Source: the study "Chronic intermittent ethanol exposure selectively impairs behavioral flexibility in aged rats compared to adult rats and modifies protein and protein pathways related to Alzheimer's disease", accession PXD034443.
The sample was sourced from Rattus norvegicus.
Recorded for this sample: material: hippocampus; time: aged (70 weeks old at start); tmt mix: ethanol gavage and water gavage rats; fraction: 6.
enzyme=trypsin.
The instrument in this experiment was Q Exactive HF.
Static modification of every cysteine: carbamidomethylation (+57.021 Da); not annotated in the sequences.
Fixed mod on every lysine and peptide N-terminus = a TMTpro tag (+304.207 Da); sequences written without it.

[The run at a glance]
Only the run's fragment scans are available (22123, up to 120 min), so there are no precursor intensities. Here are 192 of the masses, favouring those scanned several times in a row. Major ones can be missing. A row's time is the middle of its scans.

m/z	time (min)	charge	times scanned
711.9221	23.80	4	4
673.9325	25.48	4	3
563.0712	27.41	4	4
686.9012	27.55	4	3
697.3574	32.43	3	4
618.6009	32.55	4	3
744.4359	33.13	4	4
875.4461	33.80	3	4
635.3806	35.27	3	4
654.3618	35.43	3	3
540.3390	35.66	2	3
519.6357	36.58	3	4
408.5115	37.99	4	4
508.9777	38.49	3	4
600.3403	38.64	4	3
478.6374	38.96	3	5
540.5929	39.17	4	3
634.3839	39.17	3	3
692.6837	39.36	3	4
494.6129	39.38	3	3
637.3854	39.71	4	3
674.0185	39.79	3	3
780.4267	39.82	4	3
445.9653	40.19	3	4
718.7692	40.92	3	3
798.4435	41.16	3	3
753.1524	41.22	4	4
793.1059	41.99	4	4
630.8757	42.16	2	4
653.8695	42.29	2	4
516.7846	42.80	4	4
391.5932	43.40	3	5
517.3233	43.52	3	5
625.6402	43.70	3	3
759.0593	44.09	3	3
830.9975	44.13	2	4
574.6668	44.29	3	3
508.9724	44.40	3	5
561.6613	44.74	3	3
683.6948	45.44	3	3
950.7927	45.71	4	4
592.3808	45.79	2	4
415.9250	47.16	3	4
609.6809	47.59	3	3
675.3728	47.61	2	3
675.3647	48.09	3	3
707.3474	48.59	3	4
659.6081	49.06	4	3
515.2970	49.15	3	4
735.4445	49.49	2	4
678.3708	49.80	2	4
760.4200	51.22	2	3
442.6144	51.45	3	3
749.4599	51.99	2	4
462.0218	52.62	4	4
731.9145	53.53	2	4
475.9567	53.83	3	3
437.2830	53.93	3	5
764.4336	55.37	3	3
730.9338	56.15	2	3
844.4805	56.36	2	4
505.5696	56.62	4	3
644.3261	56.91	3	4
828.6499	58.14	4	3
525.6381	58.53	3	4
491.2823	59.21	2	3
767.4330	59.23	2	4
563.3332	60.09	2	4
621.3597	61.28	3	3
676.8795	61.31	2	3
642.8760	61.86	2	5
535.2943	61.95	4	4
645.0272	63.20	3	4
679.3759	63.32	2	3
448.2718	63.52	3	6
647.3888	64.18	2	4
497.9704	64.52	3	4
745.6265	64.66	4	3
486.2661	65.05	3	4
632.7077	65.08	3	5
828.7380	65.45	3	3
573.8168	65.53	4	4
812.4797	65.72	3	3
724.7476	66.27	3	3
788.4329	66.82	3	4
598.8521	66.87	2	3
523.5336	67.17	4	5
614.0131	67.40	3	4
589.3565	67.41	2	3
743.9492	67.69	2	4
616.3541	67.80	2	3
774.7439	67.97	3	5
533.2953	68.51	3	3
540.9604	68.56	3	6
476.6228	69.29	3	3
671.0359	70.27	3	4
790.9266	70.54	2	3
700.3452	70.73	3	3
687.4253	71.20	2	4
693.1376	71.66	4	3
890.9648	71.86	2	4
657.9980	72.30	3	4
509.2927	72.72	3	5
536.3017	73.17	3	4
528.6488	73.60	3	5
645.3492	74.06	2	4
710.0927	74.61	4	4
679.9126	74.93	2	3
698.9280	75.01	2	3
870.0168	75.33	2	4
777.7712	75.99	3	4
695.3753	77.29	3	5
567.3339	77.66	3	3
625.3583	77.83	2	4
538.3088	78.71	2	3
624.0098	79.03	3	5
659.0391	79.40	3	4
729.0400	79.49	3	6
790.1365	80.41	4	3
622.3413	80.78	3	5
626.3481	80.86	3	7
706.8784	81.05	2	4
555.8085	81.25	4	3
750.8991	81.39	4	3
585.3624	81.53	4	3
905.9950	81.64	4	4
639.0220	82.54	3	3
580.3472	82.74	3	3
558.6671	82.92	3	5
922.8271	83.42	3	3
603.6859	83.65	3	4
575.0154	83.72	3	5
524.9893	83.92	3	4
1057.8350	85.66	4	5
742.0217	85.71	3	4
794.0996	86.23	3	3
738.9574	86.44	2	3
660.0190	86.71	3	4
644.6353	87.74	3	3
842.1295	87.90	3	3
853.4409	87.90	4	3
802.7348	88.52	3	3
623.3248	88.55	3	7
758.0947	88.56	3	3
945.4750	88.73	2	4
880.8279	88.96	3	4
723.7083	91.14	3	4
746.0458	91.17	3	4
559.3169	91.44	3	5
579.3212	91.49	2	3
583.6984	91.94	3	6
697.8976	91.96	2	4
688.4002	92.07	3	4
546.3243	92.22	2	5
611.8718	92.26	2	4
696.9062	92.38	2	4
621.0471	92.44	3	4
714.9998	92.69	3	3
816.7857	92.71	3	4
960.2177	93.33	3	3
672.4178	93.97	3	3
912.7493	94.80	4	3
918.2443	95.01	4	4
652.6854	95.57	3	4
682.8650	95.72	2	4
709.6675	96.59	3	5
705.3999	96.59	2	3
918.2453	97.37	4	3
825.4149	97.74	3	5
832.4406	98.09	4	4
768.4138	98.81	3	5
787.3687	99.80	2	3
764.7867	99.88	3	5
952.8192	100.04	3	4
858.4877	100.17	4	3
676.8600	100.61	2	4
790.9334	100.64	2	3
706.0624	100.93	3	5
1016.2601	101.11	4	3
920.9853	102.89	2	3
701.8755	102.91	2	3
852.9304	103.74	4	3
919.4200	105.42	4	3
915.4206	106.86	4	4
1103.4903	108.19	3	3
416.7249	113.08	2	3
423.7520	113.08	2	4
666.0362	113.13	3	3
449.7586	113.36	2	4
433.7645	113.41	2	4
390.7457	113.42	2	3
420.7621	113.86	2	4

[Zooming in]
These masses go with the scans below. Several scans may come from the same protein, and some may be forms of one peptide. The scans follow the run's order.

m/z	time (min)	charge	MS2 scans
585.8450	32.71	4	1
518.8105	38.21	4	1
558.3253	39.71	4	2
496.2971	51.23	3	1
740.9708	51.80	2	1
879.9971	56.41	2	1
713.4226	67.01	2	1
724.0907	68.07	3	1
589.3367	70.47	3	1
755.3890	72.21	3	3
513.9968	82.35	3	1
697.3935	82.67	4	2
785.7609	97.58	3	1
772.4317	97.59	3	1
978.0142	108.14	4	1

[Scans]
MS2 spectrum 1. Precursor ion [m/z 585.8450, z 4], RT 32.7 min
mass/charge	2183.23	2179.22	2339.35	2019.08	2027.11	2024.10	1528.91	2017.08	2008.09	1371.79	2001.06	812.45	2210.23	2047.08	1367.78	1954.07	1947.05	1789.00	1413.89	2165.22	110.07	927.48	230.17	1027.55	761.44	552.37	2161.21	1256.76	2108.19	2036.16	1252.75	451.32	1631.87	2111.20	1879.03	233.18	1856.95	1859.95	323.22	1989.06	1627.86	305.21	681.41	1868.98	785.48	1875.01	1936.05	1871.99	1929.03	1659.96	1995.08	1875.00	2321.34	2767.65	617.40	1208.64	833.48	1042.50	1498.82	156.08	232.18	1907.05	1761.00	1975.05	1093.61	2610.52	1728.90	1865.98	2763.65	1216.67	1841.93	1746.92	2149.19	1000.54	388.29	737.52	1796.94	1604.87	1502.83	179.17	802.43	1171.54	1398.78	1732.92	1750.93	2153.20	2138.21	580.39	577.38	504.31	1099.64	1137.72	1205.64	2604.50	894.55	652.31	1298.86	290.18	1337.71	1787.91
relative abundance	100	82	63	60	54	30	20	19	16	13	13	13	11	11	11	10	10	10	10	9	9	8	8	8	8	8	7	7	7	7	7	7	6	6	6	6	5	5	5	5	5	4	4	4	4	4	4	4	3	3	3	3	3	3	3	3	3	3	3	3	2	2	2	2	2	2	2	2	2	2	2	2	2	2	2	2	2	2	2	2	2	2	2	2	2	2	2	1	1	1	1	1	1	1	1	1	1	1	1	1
Plausible peptides:
1) KKEDDMETK: good
Source protein: Protein phosphatase methylesterase 1 (Ppme1, Q4FZT2)
Annotated peaks: {"cleaved tag": 305.21, "y1": 451.32, "y2": 552.37, "y3": 681.41, "b1": 737.52, "y8(2+)": 802.43, "y4": 812.45, "y5": 927.48, "y6": 1042.50, "y7": 1171.54, "b3": 1298.86, "b4": 1413.89, "b5": 1528.91, "b6": 1659.96, "a7": 1761.00, "b7": 1789.00}

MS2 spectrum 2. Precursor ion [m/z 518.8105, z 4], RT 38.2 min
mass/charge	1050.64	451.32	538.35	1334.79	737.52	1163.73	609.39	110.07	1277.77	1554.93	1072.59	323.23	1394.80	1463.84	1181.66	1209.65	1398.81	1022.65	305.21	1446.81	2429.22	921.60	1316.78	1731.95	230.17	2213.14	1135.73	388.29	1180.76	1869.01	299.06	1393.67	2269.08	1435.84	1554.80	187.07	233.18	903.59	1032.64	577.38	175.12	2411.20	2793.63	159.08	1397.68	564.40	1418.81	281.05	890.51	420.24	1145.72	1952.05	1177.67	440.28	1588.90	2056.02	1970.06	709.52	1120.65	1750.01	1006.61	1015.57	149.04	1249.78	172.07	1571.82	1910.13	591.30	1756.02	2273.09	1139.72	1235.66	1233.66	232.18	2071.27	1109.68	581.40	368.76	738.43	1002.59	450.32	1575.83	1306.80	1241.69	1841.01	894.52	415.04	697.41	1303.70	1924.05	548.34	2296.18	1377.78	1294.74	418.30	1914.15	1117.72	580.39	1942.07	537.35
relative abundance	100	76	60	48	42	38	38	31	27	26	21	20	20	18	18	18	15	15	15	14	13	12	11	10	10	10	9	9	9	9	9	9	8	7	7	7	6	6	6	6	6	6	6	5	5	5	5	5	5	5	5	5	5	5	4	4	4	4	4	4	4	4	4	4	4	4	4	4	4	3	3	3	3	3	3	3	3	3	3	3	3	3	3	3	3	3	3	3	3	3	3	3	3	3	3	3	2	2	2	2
Plausible peptides:
1) KPSELNGEASK: firm
Source protein: CD44 antigen (Cd44, P26051)
Annotated peaks: {"AS internal": 159.08, "NG internal": 172.07, "GE internal": 187.07, "cleaved tag": 305.21, "y1": 451.32, "y2": 538.35, "y3": 609.39, "a1": 709.52, "b1": 737.52, "y4": 738.43, "b3-H2O": 903.59, "b3": 921.60, "a4": 1022.65, "b4-H2O": 1032.64, "b4": 1050.64, "a5": 1135.73, "b5-H2O": 1145.72, "b5": 1163.73, "a6": 1249.78, "b6": 1277.77, "a7": 1306.80, "b7-H2O": 1316.78, "b7": 1334.79, "a8": 1435.84, "b8-NH3": 1446.81, "b8": 1463.84}

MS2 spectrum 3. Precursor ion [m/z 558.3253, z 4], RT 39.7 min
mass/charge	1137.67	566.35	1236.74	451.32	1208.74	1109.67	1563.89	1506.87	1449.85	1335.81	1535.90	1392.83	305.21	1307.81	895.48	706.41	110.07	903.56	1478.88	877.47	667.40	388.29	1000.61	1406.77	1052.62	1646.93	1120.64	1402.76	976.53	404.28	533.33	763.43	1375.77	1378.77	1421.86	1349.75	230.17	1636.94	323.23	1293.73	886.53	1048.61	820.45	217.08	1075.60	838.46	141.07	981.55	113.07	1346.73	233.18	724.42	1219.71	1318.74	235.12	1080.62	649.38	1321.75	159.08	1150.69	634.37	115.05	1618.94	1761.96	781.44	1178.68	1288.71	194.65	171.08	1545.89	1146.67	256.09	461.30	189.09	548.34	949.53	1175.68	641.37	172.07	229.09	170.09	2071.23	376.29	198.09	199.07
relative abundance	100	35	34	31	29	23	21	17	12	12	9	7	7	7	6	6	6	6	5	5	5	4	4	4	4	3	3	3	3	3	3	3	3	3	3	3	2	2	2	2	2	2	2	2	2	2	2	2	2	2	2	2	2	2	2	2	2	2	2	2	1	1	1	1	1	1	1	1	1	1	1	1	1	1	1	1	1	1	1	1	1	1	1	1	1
Plausible peptides:
1) VETLRPHVVGGGGTDK: firm
Source protein: Serine/threonine-protein kinase MARK2 (Mark2, O08679)
Annotated peaks: {"H immonium": 110.07, "GG internal": 115.05, "GT-H2O internal": 141.07, "GT internal": 159.08, "GGG internal": 172.07, "TD-CO internal": 189.09, "TD-H2O internal": 199.07, "TD internal": 217.08, "GGGG internal": 229.09, "PH internal": 235.12, "cleaved tag": 305.21, "a1": 376.29, "b1": 404.28, "y1": 451.32, "b2": 533.33, "y2-H2O": 548.34, "y2": 566.35, "b3": 634.37, "y3-H2O": 649.38, "y3": 667.40, "y4-H2O": 706.41, "y4": 724.42, "y5-H2O": 763.43, "y5": 781.44, "y6-H2O": 820.45, "y6": 838.46, "y7-H2O": 877.47, "b5-NH3": 886.53, "y7": 895.48, "b5": 903.56, "y8-H2O": 976.53, "b6": 1000.61, "y9-H2O": 1075.60, "a7": 1109.67, "b7-NH3": 1120.64, "b7": 1137.67, "a8": 1208.74, "b8-NH3": 1219.71, "b8": 1236.74, "a9": 1307.81, "b9": 1335.81, "b10": 1392.83, "a11": 1421.86, "b11": 1449.85, "a12": 1478.88, "b12": 1506.87, "a13": 1535.90, "b13-H2O": 1545.89, "b13": 1563.89, "b14-H2O": 1646.93, "b15-H2O": 1761.96}

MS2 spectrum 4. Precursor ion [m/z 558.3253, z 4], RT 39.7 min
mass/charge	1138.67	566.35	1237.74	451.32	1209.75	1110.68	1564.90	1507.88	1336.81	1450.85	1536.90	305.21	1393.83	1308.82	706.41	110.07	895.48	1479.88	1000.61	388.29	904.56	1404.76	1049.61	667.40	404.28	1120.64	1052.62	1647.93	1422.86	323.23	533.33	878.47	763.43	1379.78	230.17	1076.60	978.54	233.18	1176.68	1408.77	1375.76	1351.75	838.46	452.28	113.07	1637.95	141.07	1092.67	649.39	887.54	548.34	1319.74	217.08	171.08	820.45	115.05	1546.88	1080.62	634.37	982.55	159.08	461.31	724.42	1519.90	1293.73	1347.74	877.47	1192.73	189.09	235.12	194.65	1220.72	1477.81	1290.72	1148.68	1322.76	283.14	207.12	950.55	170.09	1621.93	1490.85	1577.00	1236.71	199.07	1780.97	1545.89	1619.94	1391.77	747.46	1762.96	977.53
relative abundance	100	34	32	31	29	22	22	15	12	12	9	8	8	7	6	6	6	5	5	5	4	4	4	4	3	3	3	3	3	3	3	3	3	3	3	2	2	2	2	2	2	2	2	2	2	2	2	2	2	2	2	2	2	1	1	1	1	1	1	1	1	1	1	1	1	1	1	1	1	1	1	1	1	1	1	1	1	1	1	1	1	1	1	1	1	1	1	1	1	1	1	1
The same precursor as scan 3 and at about the same time. Recurring here: scan 3's b3, b6, y1, y2, y3, y4, y6 and y7.
Plausible peptides:
1) VETLRPHVVGGGGTDK: firm
Source protein: Serine/threonine-protein kinase MARK2 (Mark2, O08679)
Annotated peaks: {"H immonium": 110.07, "cleaved tag": 305.21, "b1": 404.28, "y1": 451.32, "b5(2+)": 452.28, "b2": 533.33, "y2-H2O": 548.34, "y2": 566.35, "b3": 634.37, "y3-H2O": 649.39, "y3": 667.40, "y4-H2O": 706.41, "y4": 724.42, "b4": 747.46, "y5-H2O": 763.43, "y6-H2O": 820.45, "y6": 838.46, "y7-H2O": 877.47, "y7": 895.48, "b6": 1000.61, "b7-NH3": 1120.64, "b13-H2O": 1545.89, "b13-NH3": 1546.88}

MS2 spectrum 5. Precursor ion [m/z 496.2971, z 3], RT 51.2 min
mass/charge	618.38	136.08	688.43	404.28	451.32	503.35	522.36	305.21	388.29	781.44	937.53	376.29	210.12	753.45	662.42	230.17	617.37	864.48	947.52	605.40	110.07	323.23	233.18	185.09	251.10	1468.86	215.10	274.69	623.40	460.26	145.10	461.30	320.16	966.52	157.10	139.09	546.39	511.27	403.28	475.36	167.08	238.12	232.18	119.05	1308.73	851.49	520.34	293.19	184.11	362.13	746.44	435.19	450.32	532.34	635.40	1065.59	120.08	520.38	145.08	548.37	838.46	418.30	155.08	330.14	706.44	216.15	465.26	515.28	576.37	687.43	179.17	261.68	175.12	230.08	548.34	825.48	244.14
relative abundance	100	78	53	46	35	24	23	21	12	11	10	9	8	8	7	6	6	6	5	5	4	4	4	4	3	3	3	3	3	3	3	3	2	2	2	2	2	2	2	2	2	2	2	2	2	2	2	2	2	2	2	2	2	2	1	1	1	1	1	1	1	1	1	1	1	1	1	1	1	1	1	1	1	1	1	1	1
Plausible peptides:
1) VVDYT[Dehydrated]TAK: fair
2) VVDYTT[Dehydrated]AK: speculative
Localization is not certain.
Source protein: Ras-related protein Rab-1A (Rab1A, Q6NYB7)
Annotated peaks, taking the likeliest candidate: {"Y immonium": 136.08, "T[Dehydrated]T-CO internal": 157.10, "T[Dehydrated]T-H2O internal": 167.08, "T[Dehydrated]T internal": 185.09, "VD internal": 215.10, "y2(2+)": 261.68, "cleaved tag": 305.21, "DYT[Dehydrated] internal": 362.13, "a1": 376.29, "b1": 404.28, "y1": 451.32, "a2": 475.36, "b2": 503.35, "y2": 522.36, "y3-H2O": 605.40, "b3": 618.38, "y3": 623.40, "y4-H2O": 688.43, "y4": 706.44, "a4": 753.45, "b4": 781.44, "y5-H2O": 851.49, "b5": 864.48, "b6-H2O": 947.52, "y6-H2O": 966.52, "y7-H2O": 1065.59}

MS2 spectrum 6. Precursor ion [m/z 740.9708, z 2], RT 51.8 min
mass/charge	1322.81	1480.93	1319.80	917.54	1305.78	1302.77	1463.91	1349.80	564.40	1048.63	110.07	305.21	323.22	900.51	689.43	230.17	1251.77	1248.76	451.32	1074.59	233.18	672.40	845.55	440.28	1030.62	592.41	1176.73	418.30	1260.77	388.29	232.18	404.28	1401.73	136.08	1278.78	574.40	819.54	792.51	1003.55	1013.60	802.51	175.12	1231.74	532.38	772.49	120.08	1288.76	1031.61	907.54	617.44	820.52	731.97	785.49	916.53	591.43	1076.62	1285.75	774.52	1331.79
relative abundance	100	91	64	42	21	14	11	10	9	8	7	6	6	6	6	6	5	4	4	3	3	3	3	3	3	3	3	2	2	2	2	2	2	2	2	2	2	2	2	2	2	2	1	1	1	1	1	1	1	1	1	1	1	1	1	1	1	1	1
Plausible peptides:
1) IRDIDLK: firm
Source protein: Serine/arginine-rich splicing factor 1 (Srsf1, A0A8I6GMR8)
Annotated peaks: {"cleaved tag": 305.21, "b1": 418.30, "y1": 451.32, "y2": 564.40, "b2": 574.40, "b3-NH3": 672.40, "b3": 689.43, "precursor-H2O(2+)": 731.97, "a4": 774.52, "b4-NH3": 785.49, "y4": 792.51, "b4": 802.51, "b5-NH3": 900.51, "y5": 907.54, "b5": 917.54, "b6-NH3": 1013.60, "b6": 1030.62, "precursor": 1480.93}

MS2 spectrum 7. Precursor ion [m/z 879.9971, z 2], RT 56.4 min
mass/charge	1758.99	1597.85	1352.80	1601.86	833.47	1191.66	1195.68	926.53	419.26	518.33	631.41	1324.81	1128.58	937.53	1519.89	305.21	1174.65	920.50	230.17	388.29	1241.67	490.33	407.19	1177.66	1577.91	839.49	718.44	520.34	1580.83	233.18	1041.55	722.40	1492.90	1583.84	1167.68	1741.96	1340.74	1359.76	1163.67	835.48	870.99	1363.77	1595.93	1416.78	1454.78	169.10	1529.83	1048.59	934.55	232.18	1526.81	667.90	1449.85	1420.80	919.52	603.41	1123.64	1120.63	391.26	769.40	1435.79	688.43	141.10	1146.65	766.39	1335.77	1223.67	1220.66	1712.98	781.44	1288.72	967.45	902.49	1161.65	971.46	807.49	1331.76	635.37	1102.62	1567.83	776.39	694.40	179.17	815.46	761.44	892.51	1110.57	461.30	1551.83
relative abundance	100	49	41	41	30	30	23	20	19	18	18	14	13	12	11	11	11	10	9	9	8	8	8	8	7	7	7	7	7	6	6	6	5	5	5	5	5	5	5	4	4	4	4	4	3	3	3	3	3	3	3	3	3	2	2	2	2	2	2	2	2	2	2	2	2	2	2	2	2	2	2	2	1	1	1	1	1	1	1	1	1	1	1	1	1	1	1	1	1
Plausible peptides:
1) NVLSDSKPAGY: firm
Source protein: Coronin-1B (Coro1b, O89046)
Annotated peaks: {"cleaved tag": 305.21, "a1": 391.26, "y4": 407.19, "b1": 419.26, "a2": 490.33, "b2": 518.33, "a3": 603.41, "b3": 631.41, "DSK internal": 635.37, "b7-H2O(2+)": 667.90, "SKPA internal": 688.43, "b4": 718.44, "SDSK internal": 722.40, "b5-H2O": 815.46, "b5": 833.47, "y5": 839.49, "precursor-H2O(2+)": 870.99, "a6": 892.51, "b6-H2O": 902.49, "b6": 920.50, "y6": 926.53, "y7": 1041.55, "y8-H2O": 1110.57, "y8": 1128.58, "y9-H2O": 1223.67, "y9": 1241.67, "a7": 1324.81, "b7-NH3": 1335.77, "y10": 1340.74, "b7": 1352.80, "b8": 1449.85, "b10": 1577.91, "precursor": 1758.99}

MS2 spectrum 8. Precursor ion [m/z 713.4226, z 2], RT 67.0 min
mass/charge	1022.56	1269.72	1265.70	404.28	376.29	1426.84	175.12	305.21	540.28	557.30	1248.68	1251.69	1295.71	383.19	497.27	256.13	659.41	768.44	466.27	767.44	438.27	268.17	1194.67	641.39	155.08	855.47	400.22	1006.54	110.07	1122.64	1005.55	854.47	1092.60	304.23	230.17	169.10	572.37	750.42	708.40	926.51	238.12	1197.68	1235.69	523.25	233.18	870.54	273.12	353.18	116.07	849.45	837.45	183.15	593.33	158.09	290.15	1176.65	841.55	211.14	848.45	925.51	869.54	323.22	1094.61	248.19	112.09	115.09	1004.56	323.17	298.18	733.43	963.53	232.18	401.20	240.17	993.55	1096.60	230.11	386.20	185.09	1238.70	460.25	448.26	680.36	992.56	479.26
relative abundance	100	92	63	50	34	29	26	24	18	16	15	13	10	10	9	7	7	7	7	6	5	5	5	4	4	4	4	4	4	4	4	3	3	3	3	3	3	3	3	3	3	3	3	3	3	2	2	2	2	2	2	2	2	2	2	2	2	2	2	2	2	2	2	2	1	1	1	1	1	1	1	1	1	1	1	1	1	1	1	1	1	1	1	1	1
Plausible peptides:
1) VPASPLPGLDR: firm
Source protein: Serine/threonine-protein kinase MARK2 (Mark2, O08679)
Annotated peaks: {"R-NH3 immonium": 112.09, "PG internal": 155.08, "y1-NH3": 158.09, "PA internal": 169.10, "y1": 175.12, "PL-CO internal": 183.15, "SP internal": 185.09, "PL internal": 211.14, "PAS-H2O internal": 238.12, "PAS internal": 256.13, "LPG internal": 268.17, "y2-NH3": 273.12, "y2": 290.15, "SPL internal": 298.18, "cleaved tag": 305.21, "PASP internal": 353.18, "a1": 376.29, "PGLD internal": 383.19, "y3-NH3": 386.20, "b1": 404.28, "y4": 460.25, "PASPL internal": 466.27, "y5-NH3": 540.28, "y5": 557.30, "b3": 572.37, "PLPGLD internal": 593.33, "b4-H2O": 641.39, "b4": 659.41, "y7-NH3": 750.42, "y7": 767.44, "y8-NH3": 837.45, "a6": 841.55, "y8": 854.47, "b6": 869.54, "y9": 925.51, "y10-H2O": 1004.56, "y10": 1022.56}

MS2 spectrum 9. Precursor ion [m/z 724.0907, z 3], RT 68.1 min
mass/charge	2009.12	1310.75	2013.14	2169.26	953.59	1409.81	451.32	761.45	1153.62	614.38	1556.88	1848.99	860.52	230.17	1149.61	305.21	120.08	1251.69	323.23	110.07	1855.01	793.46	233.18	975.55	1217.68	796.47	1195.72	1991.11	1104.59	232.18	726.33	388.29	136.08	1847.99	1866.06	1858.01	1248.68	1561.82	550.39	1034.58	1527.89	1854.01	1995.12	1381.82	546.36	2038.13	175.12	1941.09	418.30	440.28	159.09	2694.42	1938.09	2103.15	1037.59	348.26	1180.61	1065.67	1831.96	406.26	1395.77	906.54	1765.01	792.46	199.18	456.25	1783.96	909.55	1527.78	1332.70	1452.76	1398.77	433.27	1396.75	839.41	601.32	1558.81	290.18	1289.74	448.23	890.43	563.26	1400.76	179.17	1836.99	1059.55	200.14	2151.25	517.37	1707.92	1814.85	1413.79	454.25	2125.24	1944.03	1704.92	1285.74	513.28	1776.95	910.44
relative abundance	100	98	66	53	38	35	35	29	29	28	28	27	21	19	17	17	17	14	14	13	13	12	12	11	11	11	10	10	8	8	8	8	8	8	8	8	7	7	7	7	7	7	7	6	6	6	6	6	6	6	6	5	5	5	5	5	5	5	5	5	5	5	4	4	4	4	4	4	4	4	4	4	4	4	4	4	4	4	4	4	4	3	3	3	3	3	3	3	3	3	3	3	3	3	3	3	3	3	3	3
Plausible peptides:
1) TKDIEDVFYK: firm
Source protein: Serine/arginine-rich splicing factor 1 (Srsf1, A0A8I6GMR8)
Annotated peaks: {"F immonium": 120.08, "Y immonium": 136.08, "cleaved tag": 305.21, "b1": 406.26, "y1": 451.32, "y2": 614.38, "y3": 761.45, "y4": 860.52, "b3": 953.59, "y5": 975.55, "y6": 1104.59, "b5": 1195.72, "y7": 1217.68, "b6": 1310.75, "y8": 1332.70, "a7": 1381.82, "b7": 1409.81, "b8": 1556.88, "y9": 1765.01}

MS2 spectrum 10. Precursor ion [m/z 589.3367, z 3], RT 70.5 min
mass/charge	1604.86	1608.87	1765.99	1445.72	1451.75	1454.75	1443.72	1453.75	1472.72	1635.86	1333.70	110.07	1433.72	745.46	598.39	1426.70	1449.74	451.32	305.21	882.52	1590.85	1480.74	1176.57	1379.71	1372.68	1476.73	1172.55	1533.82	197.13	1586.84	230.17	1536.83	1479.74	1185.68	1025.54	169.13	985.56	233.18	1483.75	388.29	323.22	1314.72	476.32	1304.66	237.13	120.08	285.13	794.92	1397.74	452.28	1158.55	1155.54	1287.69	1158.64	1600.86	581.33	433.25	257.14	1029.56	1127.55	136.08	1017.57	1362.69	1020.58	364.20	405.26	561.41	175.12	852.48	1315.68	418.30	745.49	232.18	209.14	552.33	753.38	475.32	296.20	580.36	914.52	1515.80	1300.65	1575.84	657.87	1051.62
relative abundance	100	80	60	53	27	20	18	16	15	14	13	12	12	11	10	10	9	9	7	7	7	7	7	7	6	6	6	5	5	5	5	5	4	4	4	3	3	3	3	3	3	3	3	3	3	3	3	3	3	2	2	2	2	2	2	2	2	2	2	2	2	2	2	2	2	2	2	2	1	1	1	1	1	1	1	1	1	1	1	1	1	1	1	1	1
Plausible peptides: no confident match

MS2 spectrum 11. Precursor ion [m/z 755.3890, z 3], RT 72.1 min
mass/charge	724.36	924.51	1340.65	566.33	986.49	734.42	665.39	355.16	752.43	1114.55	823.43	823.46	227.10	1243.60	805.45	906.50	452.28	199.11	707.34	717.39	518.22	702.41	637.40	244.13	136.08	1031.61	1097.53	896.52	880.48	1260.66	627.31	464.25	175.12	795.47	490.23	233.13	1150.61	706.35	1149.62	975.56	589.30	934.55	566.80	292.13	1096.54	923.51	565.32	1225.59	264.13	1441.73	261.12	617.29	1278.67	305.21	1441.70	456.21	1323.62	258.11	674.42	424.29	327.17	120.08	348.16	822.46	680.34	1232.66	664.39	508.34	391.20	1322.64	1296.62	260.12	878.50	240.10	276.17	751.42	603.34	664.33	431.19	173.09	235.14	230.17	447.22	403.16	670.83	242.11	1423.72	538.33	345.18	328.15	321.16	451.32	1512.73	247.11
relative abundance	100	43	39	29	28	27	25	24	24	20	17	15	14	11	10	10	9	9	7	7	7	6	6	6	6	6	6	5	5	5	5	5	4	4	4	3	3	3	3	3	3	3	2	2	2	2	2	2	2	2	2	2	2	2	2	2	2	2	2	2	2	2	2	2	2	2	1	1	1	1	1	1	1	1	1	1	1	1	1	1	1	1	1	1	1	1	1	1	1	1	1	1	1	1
Plausible peptides:
1) FNVSATPEQYVPYSTTR: firm
Source protein: NADH dehydrogenase [ubiquinone] 1 alpha subcomplex subunit 12 (Ndufa12, F1LXA0)
Annotated peaks: {"F immonium": 120.08, "Y immonium": 136.08, "AT internal": 173.09, "y1": 175.12, "TP internal": 199.11, "PE internal": 227.10, "PY-CO internal": 233.13, "EQ-H2O internal": 240.10, "SAT-H2O internal": 242.11, "EQ internal": 258.11, "SAT internal": 260.12, "PY internal": 261.12, "QY-CO internal": 264.13, "y2": 276.17, "QY internal": 292.13, "cleaved tag": 305.21, "TPE internal": 328.15, "PYS internal": 348.16, "PEQ internal": 355.16, "QYV internal": 391.20, "a1": 424.29, "y4-NH3": 447.22, "b1": 452.28, "TPEQ internal": 456.21, "y4": 464.25, "PEQY internal": 518.22, "a2": 538.33, "b2": 566.33, "PEQYV internal": 617.29, "y5": 627.31, "a3": 637.40, "b3": 665.39, "y11(2+)": 670.83, "y6-H2O": 706.35, "y6-NH3": 707.34, "y6": 724.36, "b4-H2O": 734.42, "b4": 752.43, "a5": 795.47, "b5-H2O": 805.45, "y7": 823.43, "b5": 823.46, "a6": 896.52, "b6-H2O": 906.50, "b6": 924.51, "y8": 986.49, "y9-H2O": 1096.54, "y9-NH3": 1097.53, "y9": 1114.55, "b8": 1150.61, "y10-H2O": 1225.59, "y10": 1243.60, "b9-H2O": 1260.66, "b9": 1278.67, "y11-H2O": 1322.64, "y11-NH3": 1323.62, "y11": 1340.65, "b10-H2O": 1423.72, "y12": 1441.70, "b10": 1441.73, "y13": 1512.73}

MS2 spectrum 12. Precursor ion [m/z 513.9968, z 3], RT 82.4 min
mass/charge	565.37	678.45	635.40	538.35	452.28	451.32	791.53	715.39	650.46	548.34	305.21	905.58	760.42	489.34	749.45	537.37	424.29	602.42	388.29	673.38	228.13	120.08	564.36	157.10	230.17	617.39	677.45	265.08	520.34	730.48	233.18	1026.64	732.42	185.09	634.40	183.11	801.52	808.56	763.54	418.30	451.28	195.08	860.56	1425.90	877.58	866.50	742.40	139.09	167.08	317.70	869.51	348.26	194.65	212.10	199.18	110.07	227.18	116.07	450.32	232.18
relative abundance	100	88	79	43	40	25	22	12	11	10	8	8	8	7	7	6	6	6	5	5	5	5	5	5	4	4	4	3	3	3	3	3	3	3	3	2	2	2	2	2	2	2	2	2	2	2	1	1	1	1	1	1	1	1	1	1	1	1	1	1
Plausible peptides:
1) FLILNPSK: firm
Source protein: Serine/threonine-protein kinase MARK2 (Mark2, O08679)
Annotated peaks: {"F immonium": 120.08, "PS-CO internal": 157.10, "PS-H2O internal": 167.08, "PS internal": 185.09, "LI-CO internal": 199.18, "NP internal": 212.10, "LI internal": 227.18, "LN internal": 228.13, "cleaved tag": 305.21, "a1": 424.29, "y1": 451.32, "b1": 452.28, "y2-H2O": 520.34, "a2": 537.37, "y2": 538.35, "b2": 565.37, "y3-H2O": 617.39, "y3": 635.40, "a3": 650.46, "b3": 678.45, "y4-NH3": 732.42, "y4": 749.45, "a4": 763.54, "b4": 791.53, "a5": 877.58, "b5": 905.58}

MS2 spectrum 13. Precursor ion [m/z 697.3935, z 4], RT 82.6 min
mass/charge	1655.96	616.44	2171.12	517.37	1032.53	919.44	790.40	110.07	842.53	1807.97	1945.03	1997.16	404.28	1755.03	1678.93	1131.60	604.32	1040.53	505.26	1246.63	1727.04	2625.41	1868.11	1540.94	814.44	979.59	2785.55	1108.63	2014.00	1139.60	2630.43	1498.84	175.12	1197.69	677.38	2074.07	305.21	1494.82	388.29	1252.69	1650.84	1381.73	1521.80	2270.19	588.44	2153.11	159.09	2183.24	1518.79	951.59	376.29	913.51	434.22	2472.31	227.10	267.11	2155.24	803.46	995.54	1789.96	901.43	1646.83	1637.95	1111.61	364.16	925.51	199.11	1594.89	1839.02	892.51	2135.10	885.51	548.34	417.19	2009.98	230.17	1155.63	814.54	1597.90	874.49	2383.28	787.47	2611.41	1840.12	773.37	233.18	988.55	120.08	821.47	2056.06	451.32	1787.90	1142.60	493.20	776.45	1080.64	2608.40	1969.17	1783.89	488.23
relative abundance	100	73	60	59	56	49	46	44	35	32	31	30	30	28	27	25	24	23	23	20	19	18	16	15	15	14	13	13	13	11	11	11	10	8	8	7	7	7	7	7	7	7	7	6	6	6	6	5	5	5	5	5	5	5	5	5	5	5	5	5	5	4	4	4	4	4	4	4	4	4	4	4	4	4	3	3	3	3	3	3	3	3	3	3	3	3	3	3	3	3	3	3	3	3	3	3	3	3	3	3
Plausible peptides:
1) VLVPEHEKDVLEWVACVR: firm
Source protein: Prolyl endopeptidase (Prep, O70196)
Annotated peaks: {"H immonium": 110.07, "W immonium": 159.09, "y1": 175.12, "PE-CO internal": 199.11, "PE internal": 227.10, "EH internal": 267.11, "cleaved tag": 305.21, "PEH internal": 364.16, "a1": 376.29, "b1": 404.28, "y3-NH3": 417.19, "y3": 434.22, "y4-NH3": 488.23, "PEHE internal": 493.20, "y4": 505.26, "b2": 517.37, "KD internal": 548.34, "a3": 588.44, "y5": 604.32, "b3": 616.44, "EKD internal": 677.38, "y6-NH3": 773.37, "EKDV internal": 776.45, "y6": 790.40, "HEKD internal": 814.44, "a5": 814.54, "b5": 842.53, "y7-H2O": 901.43, "y7": 919.44, "PEHEK internal": 925.51, "a6": 951.59, "b6": 979.59, "y8": 1032.53, "PEHEKD internal": 1040.53, "a7": 1080.64, "b7": 1108.63, "y9": 1131.60, "y10": 1246.63, "b8": 1540.94, "b9-H2O": 1637.95, "b9": 1655.96, "y11": 1678.93, "a10": 1727.04, "b10": 1755.03, "y12-H2O": 1789.96, "y12": 1807.97, "a11": 1840.12, "b11": 1868.11, "y13": 1945.03, "a12": 1969.17, "b12": 1997.16, "y14-H2O": 2056.06, "y14": 2074.07, "y15-H2O": 2153.11, "a13": 2155.24, "y15": 2171.12, "b13": 2183.24, "y16": 2270.19, "y17": 2383.28}

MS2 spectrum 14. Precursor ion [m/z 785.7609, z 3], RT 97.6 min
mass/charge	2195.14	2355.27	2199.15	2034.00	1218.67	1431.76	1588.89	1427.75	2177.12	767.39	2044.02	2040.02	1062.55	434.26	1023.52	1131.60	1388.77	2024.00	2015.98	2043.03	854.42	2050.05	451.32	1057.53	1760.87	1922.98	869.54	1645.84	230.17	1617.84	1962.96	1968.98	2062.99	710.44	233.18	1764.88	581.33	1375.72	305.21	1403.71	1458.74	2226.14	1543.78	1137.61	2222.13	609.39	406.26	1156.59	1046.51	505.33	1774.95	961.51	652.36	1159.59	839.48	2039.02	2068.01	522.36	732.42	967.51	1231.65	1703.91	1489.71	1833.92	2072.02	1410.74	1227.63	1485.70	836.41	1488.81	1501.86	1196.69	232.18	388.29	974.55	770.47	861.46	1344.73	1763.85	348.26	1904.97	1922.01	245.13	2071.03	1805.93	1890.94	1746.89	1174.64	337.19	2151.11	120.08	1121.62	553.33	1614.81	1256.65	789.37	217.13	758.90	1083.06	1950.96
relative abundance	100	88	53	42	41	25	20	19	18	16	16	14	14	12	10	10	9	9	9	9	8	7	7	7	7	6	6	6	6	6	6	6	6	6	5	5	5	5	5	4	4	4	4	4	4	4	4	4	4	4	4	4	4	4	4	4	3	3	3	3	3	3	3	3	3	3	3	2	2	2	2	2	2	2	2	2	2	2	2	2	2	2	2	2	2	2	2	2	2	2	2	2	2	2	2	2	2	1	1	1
Plausible peptides:
1) EFADSLGIPFLETSAK + a sodium ion in place of a proton (+21.982 Da) (site open): good
Source protein: Ras-related protein Rab-1A (Rab1A, Q6NYB7)
Annotated peaks: {"F immonium": 120.08, "cleaved tag": 305.21, "a1": 406.26, "b1": 434.26, "y1": 451.32, "y2-NH3": 505.33, "y2": 522.36, "a2": 553.33, "b2": 581.33, "y3": 609.39, "b3": 652.36, "y4": 710.44, "b4": 767.39, "b5-H2O": 836.41, "b5": 854.42, "y5": 861.46, "y15(2+)": 961.51, "b6": 967.51, "y6": 974.55, "y7": 1121.62, "b8": 1137.61, "y8": 1218.67, "y10": 1388.77, "y11": 1501.86, "y12": 1588.89, "a12": 1617.84, "b12": 1645.84, "y13": 1703.91, "b13": 1746.89, "y14": 1774.95, "a14": 1805.93, "b14": 1833.92, "b15": 1904.97, "y15": 1922.01, "precursor": 2355.27}

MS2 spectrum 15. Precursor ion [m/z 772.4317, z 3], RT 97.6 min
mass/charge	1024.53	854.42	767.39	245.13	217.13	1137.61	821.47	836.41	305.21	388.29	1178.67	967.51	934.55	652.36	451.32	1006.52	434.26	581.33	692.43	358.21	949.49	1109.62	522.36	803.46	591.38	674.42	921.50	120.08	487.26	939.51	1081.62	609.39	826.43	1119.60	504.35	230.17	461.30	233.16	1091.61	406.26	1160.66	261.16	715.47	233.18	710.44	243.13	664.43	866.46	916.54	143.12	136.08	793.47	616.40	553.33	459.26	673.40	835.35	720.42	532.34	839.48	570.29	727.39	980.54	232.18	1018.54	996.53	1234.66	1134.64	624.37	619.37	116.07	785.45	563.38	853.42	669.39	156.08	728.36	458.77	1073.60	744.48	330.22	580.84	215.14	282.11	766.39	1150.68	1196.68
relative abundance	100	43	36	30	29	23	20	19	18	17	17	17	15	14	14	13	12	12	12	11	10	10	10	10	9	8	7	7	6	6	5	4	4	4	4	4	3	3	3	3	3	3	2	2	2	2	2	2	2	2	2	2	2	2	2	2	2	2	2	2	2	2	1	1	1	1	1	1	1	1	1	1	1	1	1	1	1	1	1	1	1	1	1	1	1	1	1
Plausible peptides: none found

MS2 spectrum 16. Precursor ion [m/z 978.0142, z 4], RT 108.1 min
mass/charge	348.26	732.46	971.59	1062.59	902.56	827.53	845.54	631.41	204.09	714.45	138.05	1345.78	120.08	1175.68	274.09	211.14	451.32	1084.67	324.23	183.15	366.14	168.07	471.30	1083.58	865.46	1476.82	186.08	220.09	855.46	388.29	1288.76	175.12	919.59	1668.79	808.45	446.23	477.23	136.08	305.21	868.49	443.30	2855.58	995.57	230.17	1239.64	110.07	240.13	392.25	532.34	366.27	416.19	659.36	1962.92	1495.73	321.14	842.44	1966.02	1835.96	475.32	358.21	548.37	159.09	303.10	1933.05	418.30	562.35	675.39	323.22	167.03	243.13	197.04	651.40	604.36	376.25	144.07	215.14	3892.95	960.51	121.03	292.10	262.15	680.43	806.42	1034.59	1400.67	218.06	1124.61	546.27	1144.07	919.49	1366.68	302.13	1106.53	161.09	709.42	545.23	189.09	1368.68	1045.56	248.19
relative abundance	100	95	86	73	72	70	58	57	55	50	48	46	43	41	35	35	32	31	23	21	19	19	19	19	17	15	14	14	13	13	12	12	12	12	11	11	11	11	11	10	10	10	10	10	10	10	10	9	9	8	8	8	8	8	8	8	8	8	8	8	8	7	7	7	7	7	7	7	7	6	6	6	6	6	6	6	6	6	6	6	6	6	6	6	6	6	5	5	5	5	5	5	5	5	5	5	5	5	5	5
Plausible peptides:
1) AVGVTIGCILGMFPLIFFGGGEEDEKLETSN: firm
Source protein: RCG59713 (Tmem65, A6HRK7)
Annotated peaks: {"F immonium": 120.08, "TS-CO internal": 161.09, "PL-CO internal": 183.15, "TS internal": 189.09, "PL internal": 211.14, "TI internal": 215.14, "GC internal": 218.06, "y2": 220.09, "LE internal": 243.13, "cleaved tag": 305.21, "y3": 321.14, "PLI internal": 324.23, "a1": 348.26, "FPL internal": 358.21, "b1": 376.25, "FPLI internal": 471.30, "b2": 475.32, "b3": 532.34, "EK internal": 562.35, "b4": 631.41, "PLIFFG internal": 675.39, "b5-H2O": 714.45, "b5": 732.46, "EDEK internal": 806.42, "b6-H2O": 827.53, "b6": 845.54, "b7": 902.56, "y6": 995.57, "b8": 1062.59, "y7": 1124.61, "b9": 1175.68, "y8": 1239.64, "b10": 1288.76, "b11": 1345.78, "y9": 1368.68, "b12": 1476.82, "y24-NH3(2+)": 1495.73, "y13": 1668.79, "y15": 1962.92}

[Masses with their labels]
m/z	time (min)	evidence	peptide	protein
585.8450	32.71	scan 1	KKEDDMETK	Ppme1
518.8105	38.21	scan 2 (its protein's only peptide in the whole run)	KPSELNGEASK	Cd44 (rests on one peptide)
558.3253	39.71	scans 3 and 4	VETLRPHVVGGGGTDK	Mark2
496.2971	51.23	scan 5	VVDYT[Dehydrated]TAK (site uncertain)	Rab1A
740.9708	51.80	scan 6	IRDIDLK	Srsf1
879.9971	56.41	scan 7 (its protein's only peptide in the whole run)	NVLSDSKPAGY	Coro1b (rests on one peptide)
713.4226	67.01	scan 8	VPASPLPGLDR	Mark2
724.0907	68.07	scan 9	TKDIEDVFYK	Srsf1
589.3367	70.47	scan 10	no label	-
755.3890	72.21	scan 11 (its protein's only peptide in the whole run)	FNVSATPEQYVPYSTTR	Ndufa12 (rests on one peptide)
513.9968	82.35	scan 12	FLILNPSK	Mark2
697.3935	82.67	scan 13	VLVPEHEKDVLEWVACVR	Prep
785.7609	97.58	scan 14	EFADSLGIPFLETSAK with a sodium ion in place of a proton (+21.982 Da) (unlocalised)	Rab1A
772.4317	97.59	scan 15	no label	-
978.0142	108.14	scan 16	AVGVTIGCILGMFPLIFFGGGEEDEKLETSN	Tmem65

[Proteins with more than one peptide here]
- Scans 3, 4, 8 and 12: 3 peptides of Serine/threonine-protein kinase MARK2 (Mark2, O08679). These scans cover residues 284-291, 450-460 and 599-614 of its 722 residues.
- Scans 5 and 14: 2 peptides of Ras-related protein Rab-1A (Rab1A, Q6NYB7). These scans cover residues 133-156 of its 205 residues.
- Scans 6 and 9: 2 peptides of Serine/arginine-rich splicing factor 1 (Srsf1, A0A8I6GMR8). These scans cover residues 29-38 and 42-48 of its 253 residues.